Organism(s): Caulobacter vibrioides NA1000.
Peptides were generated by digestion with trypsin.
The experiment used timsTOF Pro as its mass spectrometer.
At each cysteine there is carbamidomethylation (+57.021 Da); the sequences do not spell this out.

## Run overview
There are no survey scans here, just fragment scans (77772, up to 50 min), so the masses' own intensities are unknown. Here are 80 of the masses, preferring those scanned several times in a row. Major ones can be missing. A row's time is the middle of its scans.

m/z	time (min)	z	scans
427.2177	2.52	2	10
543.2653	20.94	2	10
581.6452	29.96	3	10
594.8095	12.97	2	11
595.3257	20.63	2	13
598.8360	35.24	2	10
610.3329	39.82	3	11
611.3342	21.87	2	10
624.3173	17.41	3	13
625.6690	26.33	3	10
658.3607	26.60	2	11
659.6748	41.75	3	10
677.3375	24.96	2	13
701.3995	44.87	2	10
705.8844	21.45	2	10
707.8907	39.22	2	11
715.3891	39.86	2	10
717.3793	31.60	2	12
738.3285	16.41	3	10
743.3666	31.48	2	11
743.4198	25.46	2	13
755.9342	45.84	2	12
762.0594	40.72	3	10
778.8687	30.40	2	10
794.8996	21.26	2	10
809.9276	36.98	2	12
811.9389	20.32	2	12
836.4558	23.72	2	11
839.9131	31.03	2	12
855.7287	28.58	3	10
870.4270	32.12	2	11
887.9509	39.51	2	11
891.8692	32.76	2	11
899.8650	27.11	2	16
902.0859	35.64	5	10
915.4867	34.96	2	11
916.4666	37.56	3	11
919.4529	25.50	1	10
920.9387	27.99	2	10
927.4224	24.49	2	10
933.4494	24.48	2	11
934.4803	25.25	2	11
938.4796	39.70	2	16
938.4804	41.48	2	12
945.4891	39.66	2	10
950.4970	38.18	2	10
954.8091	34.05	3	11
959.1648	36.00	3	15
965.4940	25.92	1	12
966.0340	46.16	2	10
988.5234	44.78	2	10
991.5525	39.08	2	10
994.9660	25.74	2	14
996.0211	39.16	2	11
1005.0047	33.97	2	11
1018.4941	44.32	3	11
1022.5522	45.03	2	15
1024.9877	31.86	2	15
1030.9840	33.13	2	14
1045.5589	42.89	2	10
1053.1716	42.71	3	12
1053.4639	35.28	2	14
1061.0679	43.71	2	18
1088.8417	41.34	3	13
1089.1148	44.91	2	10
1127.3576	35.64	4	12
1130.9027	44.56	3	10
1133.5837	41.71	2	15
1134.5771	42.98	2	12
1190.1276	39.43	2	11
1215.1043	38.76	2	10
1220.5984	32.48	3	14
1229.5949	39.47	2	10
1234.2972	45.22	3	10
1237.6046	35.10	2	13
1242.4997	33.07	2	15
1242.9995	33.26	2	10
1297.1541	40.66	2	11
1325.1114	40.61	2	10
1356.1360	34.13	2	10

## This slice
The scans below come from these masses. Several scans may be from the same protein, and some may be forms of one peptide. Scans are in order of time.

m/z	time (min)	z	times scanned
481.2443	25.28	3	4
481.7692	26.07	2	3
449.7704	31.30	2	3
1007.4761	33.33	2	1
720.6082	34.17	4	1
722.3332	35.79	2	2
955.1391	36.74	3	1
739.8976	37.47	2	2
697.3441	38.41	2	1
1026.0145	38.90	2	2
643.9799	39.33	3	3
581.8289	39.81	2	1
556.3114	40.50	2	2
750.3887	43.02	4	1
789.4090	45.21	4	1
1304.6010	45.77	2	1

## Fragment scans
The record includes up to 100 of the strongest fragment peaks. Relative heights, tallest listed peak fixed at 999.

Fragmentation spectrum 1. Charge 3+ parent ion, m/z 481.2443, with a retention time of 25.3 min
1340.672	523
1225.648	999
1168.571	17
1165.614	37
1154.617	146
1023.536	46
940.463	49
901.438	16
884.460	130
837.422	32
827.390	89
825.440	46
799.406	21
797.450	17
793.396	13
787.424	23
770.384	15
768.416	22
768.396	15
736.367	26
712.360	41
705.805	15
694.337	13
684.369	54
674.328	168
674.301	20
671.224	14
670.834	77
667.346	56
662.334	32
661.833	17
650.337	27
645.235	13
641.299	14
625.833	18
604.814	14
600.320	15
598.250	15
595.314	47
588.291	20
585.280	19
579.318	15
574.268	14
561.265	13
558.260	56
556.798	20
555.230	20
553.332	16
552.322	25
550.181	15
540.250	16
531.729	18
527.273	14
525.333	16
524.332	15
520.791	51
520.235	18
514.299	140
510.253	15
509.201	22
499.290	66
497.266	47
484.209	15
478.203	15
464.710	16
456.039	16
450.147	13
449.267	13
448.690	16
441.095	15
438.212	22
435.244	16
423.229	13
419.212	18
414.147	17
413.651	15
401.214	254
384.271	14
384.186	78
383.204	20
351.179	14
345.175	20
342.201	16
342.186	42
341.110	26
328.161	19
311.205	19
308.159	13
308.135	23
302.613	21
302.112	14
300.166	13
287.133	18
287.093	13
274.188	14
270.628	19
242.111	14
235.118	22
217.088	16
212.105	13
Assignments: b5-H2O++ (270.628); y2-NH3 (287.133); b6++ (328.161); int ANR (342.186); y3-H2O (383.204); y3-NH3 (384.186); y3 (401.214); b8++ (464.710); y4-NH3 (497.266); y4 (514.299); y8++ (520.791); int RPLC (527.273); b5-H2O (540.250); b5 (558.260); b10-NH3++ (561.265); y10-NH3++ (604.814); y11-H2O++ (661.833); y11-NH3++ (662.334); y11++ (670.834); y5 (674.328); b7 (768.396); y6-NH3 (770.384); y6 (787.424); y7 (884.460); y8-NH3 (1023.536); y9 (1154.617); y10 (1225.648); y11 (1340.672)
Candidates:
1. TDANRPLCLPER, probability 99%

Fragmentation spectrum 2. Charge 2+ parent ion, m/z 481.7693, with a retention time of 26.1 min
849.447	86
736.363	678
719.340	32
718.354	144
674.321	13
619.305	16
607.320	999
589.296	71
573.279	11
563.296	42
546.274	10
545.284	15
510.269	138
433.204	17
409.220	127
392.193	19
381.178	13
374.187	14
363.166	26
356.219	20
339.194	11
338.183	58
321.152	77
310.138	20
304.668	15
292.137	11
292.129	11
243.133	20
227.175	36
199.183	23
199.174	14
Assignments: a2 (199.183); b2 (227.175); int IE (243.133); y2-NH3 (321.152); y2 (338.183); b3 (356.219); y3-NH3 (392.193); y3 (409.220); y4 (510.269); y5 (607.320); y6-H2O (718.354); y6-NH3 (719.340); y6 (736.363); y7 (849.447)
Candidates:
1. LIEPTAYR, probability 99%

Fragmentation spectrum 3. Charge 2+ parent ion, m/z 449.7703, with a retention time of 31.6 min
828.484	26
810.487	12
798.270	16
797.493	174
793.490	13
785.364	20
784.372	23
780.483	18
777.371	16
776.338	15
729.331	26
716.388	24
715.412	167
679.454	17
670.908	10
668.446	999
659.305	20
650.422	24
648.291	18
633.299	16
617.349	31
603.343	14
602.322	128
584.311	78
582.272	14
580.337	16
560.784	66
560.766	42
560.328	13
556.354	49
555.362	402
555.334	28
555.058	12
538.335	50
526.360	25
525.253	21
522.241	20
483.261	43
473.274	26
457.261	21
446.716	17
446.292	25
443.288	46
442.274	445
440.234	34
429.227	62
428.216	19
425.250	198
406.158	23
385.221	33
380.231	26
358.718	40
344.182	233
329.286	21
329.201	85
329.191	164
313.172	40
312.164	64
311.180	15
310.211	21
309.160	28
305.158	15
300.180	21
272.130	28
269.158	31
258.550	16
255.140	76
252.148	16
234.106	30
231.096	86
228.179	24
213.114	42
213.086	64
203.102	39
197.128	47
Assignments: a2 (203.102); b2-H2O (213.086); b2 (231.096); y3-H2O (311.180); y3-NH3 (312.164); y3 (329.191); b3 (344.182); y4-NH3 (425.250); y4 (442.274); b4 (457.261); y5-NH3 (538.335); y5 (555.362); y6 (668.446); y7 (797.493)
Candidates:
1. TELIIGPR, probability 99%

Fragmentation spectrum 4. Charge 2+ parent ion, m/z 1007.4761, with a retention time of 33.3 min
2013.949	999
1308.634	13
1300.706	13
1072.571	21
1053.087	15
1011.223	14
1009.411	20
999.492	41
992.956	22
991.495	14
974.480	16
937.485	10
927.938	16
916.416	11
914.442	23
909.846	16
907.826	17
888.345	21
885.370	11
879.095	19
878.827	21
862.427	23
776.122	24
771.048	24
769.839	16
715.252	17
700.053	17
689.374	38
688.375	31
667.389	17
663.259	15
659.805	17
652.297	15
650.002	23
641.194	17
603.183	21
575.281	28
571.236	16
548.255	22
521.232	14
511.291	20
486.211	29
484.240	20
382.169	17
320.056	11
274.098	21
Assignments: y6 (575.281); b6-NH3 (641.194); y7 (688.375); b7 (715.252); b9 (885.370); y11 (1072.571); p (2013.949)
Candidates:
1. M[+15.9949]DGNHSGGLGLVGDIGGTNAR, probability 90%

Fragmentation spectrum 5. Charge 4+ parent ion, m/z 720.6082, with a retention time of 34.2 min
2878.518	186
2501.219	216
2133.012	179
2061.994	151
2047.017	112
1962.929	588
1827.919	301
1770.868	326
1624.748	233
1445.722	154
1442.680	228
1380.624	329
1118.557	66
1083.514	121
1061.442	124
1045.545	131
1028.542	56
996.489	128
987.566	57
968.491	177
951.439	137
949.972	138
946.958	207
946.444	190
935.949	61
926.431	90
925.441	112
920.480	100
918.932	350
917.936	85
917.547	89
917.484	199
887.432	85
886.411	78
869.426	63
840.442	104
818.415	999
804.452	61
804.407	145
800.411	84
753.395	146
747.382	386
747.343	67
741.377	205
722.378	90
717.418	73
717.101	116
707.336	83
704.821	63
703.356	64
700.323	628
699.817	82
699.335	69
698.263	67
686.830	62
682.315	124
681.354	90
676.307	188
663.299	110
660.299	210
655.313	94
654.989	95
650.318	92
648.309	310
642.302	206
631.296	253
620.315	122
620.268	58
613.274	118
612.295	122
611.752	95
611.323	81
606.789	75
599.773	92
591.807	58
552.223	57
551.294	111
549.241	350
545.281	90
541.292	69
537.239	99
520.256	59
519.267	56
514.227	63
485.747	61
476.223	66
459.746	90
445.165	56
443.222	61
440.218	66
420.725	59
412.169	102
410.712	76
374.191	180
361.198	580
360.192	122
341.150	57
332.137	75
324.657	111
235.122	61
Assignments: b2 (235.122); b6++ (324.657); b3-H2O (332.137); y2 (361.198); b7++ (374.191); y3 (476.223); int PIDHG (520.256); b5 (549.241); y15+++ (612.295); a6 (620.315); y16+++ (631.296); b6 (648.309); y17+++ (654.989); y11++ (686.830); y5 (703.356); b7 (747.382); b8-H2O (800.411); y6 (804.407); b8 (818.415); y14++ (869.426); y7-CH4SO (887.432); b9 (917.484); y15++ (917.936); y16++ (946.444); y7 (951.439); b11 (1045.545); y13 (1624.748); y15-CH4SO (1770.868); y17 (1962.929); y18 (2061.994); y19 (2133.012); b24-H2O (2501.219)
Candidates:
1. HPDQAVVAVAGPIDHGQVHM[+15.9949]TNLDWR, probability 99%

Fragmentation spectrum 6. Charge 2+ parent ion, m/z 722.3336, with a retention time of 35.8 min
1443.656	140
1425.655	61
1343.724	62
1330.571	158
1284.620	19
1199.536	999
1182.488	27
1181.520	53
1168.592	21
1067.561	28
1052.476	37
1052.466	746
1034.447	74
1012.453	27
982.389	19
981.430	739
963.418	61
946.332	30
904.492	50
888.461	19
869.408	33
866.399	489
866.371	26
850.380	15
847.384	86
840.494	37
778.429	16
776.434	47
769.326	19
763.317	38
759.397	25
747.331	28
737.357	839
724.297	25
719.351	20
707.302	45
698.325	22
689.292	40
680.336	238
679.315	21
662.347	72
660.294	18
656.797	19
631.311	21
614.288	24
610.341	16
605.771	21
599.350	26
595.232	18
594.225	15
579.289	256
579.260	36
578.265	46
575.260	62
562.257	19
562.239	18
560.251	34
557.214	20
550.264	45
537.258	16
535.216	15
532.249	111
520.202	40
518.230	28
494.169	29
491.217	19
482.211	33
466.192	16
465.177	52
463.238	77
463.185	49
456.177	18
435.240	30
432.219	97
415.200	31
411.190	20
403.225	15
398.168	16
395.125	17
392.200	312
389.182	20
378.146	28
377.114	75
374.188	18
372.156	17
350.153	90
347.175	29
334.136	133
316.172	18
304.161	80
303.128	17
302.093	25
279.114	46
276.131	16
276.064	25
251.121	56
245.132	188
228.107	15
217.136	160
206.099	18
Assignments: a2 (217.136); b2 (245.132); int MF-CO (251.121); int MF (279.114); y2 (304.161); int MFA (350.153); b3-H2O (374.188); b3 (392.200); y3 (432.219); a4 (435.240); int FADE (463.185); b4 (463.238); int MFAD (465.177); y8-H2O++ (482.211); y8++ (491.217); b5-H2O (560.251); y4-NH3 (562.257); b5 (578.265); y4 (579.289); a6 (679.315); y5 (680.336); b6-H2O (689.292); b6 (707.302); y6-H2O (719.351); y6 (737.357); y7 (866.399); y8-H2O (963.418); y8 (981.430); b9 (1012.453); y9-H2O (1034.447); y9 (1052.466); y10-H2O (1181.520); y10 (1199.536); y11 (1330.571); p (1443.656)
Candidates:
1. LMFADEGTFQER, probability 99%

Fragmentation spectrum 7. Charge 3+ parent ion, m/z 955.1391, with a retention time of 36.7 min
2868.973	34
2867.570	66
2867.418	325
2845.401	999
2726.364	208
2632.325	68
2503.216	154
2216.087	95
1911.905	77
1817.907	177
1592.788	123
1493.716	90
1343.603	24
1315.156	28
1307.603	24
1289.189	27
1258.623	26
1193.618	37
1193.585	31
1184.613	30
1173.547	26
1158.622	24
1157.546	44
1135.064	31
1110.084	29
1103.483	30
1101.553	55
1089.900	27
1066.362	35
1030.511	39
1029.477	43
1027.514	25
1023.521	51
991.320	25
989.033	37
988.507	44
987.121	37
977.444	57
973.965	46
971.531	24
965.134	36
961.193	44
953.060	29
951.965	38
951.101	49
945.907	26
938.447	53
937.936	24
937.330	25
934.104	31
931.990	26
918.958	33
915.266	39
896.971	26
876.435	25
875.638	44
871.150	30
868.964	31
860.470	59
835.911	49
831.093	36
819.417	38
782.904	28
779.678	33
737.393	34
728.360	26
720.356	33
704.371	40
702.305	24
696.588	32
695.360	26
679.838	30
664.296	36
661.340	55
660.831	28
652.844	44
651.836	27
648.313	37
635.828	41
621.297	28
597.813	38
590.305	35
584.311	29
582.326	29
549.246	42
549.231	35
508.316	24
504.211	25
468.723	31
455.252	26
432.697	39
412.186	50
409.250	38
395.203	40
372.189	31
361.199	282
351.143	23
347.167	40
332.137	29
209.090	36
Against scan 5, the neutral mass is about 16.01 Da lighter. Shared peaks include scan 5's b5, b6 and y2. Shifted by that mass, divided by the ion's charge: scan 5's y16++ to 938.447.
Assignments: b3-H2O (332.137); y2 (361.199); int PDQA (412.186); b5 (549.246); b6 (648.313); b16++ (782.904); y16++ (938.447); y17++ (973.965); b10 (988.507); y18++ (1023.521); b11-H2O (1027.514); b20++ (1030.511); y22-H2O++ (1184.613); y22++ (1193.618); y24++ (1315.156); y12 (1493.716); y20 (2216.087); b24 (2503.216); y25 (2726.364)
Candidates:
1. HPDQAVVAVAGPIDHGQVHMTNLDWR, probability 90%

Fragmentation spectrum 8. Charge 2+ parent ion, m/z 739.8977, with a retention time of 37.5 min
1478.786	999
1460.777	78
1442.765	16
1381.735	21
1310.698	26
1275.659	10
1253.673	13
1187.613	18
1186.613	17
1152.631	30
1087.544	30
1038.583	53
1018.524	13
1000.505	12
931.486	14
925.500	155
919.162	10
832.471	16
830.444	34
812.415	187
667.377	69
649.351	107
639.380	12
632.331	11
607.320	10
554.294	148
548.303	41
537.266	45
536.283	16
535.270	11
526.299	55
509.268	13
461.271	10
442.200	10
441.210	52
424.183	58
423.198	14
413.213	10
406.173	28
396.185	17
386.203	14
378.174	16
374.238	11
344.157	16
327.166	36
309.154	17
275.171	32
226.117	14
Assignments: b4-H2O (309.154); b4 (327.166); y9 (925.500); y11 (1152.631); b13-H2O (1187.613); y13 (1310.698); y14 (1381.735); p (1478.786)
Candidates:
1. PASAARASFAAFGVR, probability 90%

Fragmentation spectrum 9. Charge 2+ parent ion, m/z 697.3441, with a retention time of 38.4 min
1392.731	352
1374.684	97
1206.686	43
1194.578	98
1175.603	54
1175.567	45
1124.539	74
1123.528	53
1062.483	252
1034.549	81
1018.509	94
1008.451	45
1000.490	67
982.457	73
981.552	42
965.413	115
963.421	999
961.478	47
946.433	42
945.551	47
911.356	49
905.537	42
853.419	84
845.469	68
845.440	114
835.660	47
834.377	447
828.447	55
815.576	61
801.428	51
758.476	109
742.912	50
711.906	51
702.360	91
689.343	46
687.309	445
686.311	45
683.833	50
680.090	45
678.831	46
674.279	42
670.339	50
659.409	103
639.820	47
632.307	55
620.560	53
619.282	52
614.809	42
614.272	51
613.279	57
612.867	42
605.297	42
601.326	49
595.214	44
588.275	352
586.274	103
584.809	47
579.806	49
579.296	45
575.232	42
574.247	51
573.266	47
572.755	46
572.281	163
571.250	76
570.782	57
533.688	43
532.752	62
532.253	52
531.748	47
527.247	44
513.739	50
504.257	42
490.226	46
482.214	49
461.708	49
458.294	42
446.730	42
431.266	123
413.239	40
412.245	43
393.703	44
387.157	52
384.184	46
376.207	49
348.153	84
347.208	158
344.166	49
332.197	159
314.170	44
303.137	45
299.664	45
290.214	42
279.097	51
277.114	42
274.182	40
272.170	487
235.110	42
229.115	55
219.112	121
Assignments: b2 (219.112); y2 (272.170); b3 (332.197); int ALVE (413.239); b4 (431.266); y8++ (482.214); y9++ (531.748); y9++ isotope (532.253); y9++ 2nd isotope (532.752); y5 (572.281); y11-H2O++ (614.809); y6 (687.309); y7 (834.377); y8 (963.421); y9 (1062.483); y10 (1175.567)
Candidates:
1. FALVEFDGQDPR, probability 99%

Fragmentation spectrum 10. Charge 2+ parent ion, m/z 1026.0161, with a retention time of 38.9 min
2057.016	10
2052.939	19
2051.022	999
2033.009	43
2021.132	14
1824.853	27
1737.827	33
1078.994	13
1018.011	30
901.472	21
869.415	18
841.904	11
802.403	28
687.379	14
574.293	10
Assignments: y6 (574.293); y7 (687.379); y8 (802.403); y17++ (869.415); y9 (901.472); y17 (1737.827); y18 (1824.853); p (2051.022)
Candidates:
1. ILSGPGMEDLHVDLAAAEGR, probability 90%

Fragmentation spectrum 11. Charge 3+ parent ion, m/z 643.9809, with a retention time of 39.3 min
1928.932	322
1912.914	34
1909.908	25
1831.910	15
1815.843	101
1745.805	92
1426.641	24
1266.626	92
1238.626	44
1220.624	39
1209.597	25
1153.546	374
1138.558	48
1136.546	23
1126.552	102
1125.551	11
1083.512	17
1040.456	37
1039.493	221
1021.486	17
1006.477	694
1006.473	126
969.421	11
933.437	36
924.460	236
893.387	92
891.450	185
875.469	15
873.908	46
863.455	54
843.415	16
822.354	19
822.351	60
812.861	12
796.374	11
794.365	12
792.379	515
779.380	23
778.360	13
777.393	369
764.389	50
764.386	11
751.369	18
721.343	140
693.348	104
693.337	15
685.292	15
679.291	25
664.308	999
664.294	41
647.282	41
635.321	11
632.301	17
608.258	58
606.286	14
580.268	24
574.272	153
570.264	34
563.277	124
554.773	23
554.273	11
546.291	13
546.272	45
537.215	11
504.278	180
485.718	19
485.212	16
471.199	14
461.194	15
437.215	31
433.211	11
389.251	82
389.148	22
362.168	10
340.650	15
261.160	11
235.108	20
Assignments: int FI (261.160); int ICD (389.148); y3 (389.251); int FAVD (433.211); b4 (437.215); int DHFA (471.199); y4 (504.278); b5 (574.272); y15+++ (606.286); y5-NH3 (647.282); y5 (664.308); a6 (693.348); b6 (721.343); a7 (764.386); y6 (777.393); b7 (792.379); b14-H2O++ (812.861); a8 (863.455); b8 (891.450); y7 (924.460); b9 (1006.473); y8-H2O (1021.486); y8 (1039.493); a10 (1125.551); y9 (1138.558); b10 (1153.546); y10 (1209.597); a11 (1238.626); b11 (1266.626); y14 (1745.805)
Candidates:
1. IAHDHFAVDFICDTLR, probability 99%

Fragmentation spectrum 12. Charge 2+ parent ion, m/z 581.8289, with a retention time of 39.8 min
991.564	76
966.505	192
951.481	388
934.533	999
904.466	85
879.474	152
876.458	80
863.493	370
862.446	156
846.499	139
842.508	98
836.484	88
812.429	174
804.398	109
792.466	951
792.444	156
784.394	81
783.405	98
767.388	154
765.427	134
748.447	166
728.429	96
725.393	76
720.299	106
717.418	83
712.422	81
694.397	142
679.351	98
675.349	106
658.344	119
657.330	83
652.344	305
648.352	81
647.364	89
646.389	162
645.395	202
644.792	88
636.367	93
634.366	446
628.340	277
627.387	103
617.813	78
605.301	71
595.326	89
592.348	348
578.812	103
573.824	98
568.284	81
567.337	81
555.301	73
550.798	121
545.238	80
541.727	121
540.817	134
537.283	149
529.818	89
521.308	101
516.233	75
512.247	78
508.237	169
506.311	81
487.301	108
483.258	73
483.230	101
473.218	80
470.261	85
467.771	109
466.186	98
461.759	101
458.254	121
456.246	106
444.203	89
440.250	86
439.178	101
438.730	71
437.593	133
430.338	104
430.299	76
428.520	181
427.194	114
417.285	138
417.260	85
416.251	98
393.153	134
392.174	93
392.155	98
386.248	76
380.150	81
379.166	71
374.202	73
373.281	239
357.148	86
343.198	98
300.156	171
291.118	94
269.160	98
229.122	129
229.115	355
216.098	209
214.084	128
Assignments: b2 (229.115); b3 (300.156); y3 (373.281); y4 (430.299); y9++ (467.771); y6-H2O (627.387); y6 (645.395); y7 (792.466); y8 (863.493); y9 (934.533)
Candidates:
1. DIAAFNTGLLK, probability 99%

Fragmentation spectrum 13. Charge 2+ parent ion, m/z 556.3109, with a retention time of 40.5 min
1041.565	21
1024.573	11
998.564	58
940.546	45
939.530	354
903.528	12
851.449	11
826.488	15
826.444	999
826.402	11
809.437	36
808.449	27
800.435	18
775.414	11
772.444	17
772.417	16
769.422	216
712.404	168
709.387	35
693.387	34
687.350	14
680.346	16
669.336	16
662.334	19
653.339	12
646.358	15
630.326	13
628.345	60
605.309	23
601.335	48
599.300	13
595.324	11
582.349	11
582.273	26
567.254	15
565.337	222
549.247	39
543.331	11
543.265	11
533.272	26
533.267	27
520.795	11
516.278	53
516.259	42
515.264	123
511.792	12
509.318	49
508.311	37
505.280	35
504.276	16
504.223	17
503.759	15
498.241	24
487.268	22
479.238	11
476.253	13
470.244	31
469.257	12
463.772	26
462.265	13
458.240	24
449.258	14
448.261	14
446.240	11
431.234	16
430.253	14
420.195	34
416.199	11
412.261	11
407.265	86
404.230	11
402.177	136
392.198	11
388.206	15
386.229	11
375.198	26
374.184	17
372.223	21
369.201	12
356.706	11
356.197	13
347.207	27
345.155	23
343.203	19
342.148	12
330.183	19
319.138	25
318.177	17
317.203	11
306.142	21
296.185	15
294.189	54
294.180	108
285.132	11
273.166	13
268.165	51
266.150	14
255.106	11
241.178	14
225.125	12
Assignments: b3-H2O (268.165); y2 (294.180); int GGFG (319.138); b4 (343.203); y6++ (356.706); y3 (407.265); y4 (508.311); y10-H2O++ (511.792); y10++ (520.795); y5 (565.337); b8-H2O (687.350); y6 (712.404); y7 (769.422); b9-H2O (800.435); y8-H2O (808.449); y8 (826.444); y9 (939.530)
Candidates:
1. ATLGGFGTIFK, probability 99%

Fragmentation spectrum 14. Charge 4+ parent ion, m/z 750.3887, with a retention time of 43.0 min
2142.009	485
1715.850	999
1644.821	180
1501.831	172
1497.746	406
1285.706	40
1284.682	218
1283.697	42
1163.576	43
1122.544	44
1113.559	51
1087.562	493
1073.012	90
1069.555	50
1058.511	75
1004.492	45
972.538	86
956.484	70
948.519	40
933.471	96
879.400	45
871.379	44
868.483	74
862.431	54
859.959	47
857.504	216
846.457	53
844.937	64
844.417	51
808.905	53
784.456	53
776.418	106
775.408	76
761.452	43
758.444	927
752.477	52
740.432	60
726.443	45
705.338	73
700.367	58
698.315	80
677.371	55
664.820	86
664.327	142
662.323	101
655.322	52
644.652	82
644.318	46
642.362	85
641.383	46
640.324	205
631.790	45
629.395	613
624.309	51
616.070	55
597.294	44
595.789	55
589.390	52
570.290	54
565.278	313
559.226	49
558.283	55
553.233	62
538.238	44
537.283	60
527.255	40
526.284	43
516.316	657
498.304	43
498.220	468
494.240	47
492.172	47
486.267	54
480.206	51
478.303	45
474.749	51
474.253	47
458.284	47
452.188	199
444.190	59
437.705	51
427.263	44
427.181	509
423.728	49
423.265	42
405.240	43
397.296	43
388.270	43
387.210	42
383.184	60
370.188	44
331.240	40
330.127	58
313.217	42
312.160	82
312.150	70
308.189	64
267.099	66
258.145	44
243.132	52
Assignments: int EI (243.132); int VDD (330.127); b8++ (423.728); int PVDD (427.181); b4 (452.188); b9++ (474.253); y4-H2O (498.304); y4 (516.316); b11-H2O++ (558.283); b5 (565.278); b12++ (595.789); y5 (629.395); b6-H2O (644.318); b13-H2O++ (655.322); b6 (662.323); b13++ (664.327); b14-NH3++ (705.338); y6-H2O (740.432); y6 (758.444); b7 (775.408); b8 (846.457); y7 (857.504); b19++ (956.484); y8 (972.538); b10-H2O (1058.511); y9-H2O (1069.555); y9 (1087.562); y11 (1283.697); b15 (1497.746); b16 (1644.821); b17 (1715.850); b21 (2142.009)
Candidates:
1. HGQEIPLATEGGHVAFAPVDDVEIEVLR, probability 99%

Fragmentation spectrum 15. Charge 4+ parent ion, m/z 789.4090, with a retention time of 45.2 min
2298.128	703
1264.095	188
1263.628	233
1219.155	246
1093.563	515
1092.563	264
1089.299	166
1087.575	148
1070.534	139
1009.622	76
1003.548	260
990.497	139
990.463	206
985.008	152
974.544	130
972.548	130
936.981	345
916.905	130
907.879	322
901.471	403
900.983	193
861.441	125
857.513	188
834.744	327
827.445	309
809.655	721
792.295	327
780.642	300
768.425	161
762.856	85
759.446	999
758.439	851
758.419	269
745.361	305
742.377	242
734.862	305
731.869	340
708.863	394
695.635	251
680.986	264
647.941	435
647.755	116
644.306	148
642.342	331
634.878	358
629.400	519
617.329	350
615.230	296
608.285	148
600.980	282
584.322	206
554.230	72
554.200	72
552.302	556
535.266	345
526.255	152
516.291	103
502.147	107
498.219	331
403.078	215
Relative to scan 14, this peptide measures about 156.08 Da heavier. Recurring here: scan 14's y5, y6, y7, y8 and y9. Shifted by that mass, divided by the ion's charge: that scan's b9++ to 552.302 (b10++ here), b13++ to 742.377 (b14++ here), b21 to 2298.128 (b22 here).
Assignments: int PVDDV (526.255); b10++ (552.302); b17+++ (600.980); b5 (608.285); y5 (629.400); y11++ (642.342); b14++ (742.377); y6 (758.439); y15-H2O++ (827.445); y7 (857.513); y8 (972.548); b19++ (985.008); y9-NH3 (1070.534); y9 (1087.575); b24++ (1263.628); b22 (2298.128)
Candidates:
1. RHGQEIPLATEGGHVAFAPVDDVEIEVLR, probability 90%

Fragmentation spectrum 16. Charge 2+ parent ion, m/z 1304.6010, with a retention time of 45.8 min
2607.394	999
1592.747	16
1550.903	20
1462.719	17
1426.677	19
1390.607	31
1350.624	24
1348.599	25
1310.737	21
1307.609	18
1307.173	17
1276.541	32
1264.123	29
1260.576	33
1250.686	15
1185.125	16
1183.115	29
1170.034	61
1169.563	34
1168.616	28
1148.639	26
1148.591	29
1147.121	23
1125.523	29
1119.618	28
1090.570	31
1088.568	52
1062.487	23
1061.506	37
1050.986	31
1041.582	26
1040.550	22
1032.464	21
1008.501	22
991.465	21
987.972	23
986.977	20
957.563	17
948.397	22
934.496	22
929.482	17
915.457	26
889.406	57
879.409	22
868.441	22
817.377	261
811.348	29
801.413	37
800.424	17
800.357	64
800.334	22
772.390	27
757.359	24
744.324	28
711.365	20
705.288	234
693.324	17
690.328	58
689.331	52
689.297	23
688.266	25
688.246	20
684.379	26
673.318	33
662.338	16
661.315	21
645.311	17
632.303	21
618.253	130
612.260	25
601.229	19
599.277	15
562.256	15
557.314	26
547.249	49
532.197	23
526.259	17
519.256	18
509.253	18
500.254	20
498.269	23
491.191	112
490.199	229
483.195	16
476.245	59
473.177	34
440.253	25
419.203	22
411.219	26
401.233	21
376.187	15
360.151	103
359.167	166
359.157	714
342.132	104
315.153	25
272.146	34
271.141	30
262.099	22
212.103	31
Assignments: y2 (262.099); b3 (271.141); y3-NH3 (342.132); y3 (359.157); y4-NH3 (473.177); y4 (490.199); a6 (498.269); b6 (526.259); int PSAYQ (547.249); y5-NH3 (601.229); y5 (618.253); y6-NH3 (688.266); b7 (689.331); y6 (705.288); b8-NH3 (800.357); b8 (817.377); y8 (889.406); y11 (1260.576); b13 (1348.599)
Candidates:
1. GNVPSAYQPSFAELEEALSQMPNE, probability 90%

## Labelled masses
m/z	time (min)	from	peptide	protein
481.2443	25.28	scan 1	TDANRPLCLPER	lpxA
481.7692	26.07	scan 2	LIEPTAYR	glk
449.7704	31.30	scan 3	TELIIGPR	lpxA
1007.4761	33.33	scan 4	M[+15.9949]DGNHSGGLGLVGDIGGTNAR	glk
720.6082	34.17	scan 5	HPDQAVVAVAGPIDHGQVHM[+15.9949]TNLDWR	glk
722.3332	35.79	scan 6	LMFADEGTFQER	lpxA
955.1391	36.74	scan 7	HPDQAVVAVAGPIDHGQVHMTNLDWR	glk
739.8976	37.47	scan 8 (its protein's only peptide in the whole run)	PASAARASFAAFGVR	Purine nucleoside permease, putative (Q9ABN9) (rests on one peptide)
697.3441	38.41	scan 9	FALVEFDGQDPR	glk
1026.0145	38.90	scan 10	ILSGPGMEDLHVDLAAAEGR	glk
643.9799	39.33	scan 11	IAHDHFAVDFICDTLR	motA
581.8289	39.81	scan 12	DIAAFNTGLLK	LysR-family transcriptional regulator (A0A0H3C8P9)
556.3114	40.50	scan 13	ATLGGFGTIFK	motA
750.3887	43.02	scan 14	HGQEIPLATEGGHVAFAPVDDVEIEVLR	glk
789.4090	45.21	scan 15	RHGQEIPLATEGGHVAFAPVDDVEIEVLR	glk
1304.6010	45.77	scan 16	GNVPSAYQPSFAELEEALSQMPNE	motA

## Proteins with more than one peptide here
- Scans 1, 3 and 6: 3 peptides of Acyl-[acyl-carrier-protein]--UDP-N-acetylglucosamine O-acyltransferase (lpxA, B8GWR1). These scans cover residues 77-84, 216-227 and 250-261 of its 263 residues.
- Scans 2, 4, 5, 7, 9, 10, 14 and 15: 7 peptides of Glucokinase (glk, B8GXA8). These scans cover residues 1-41, 63-88, 155-183 and 199-218 of its 331 residues.
- Scans 11, 13 and 16: 3 peptides of Chemotaxis motA protein (motA, A0A0H3C5K4). These scans cover residues 58-68, 118-133 and 265-288 of its 288 residues.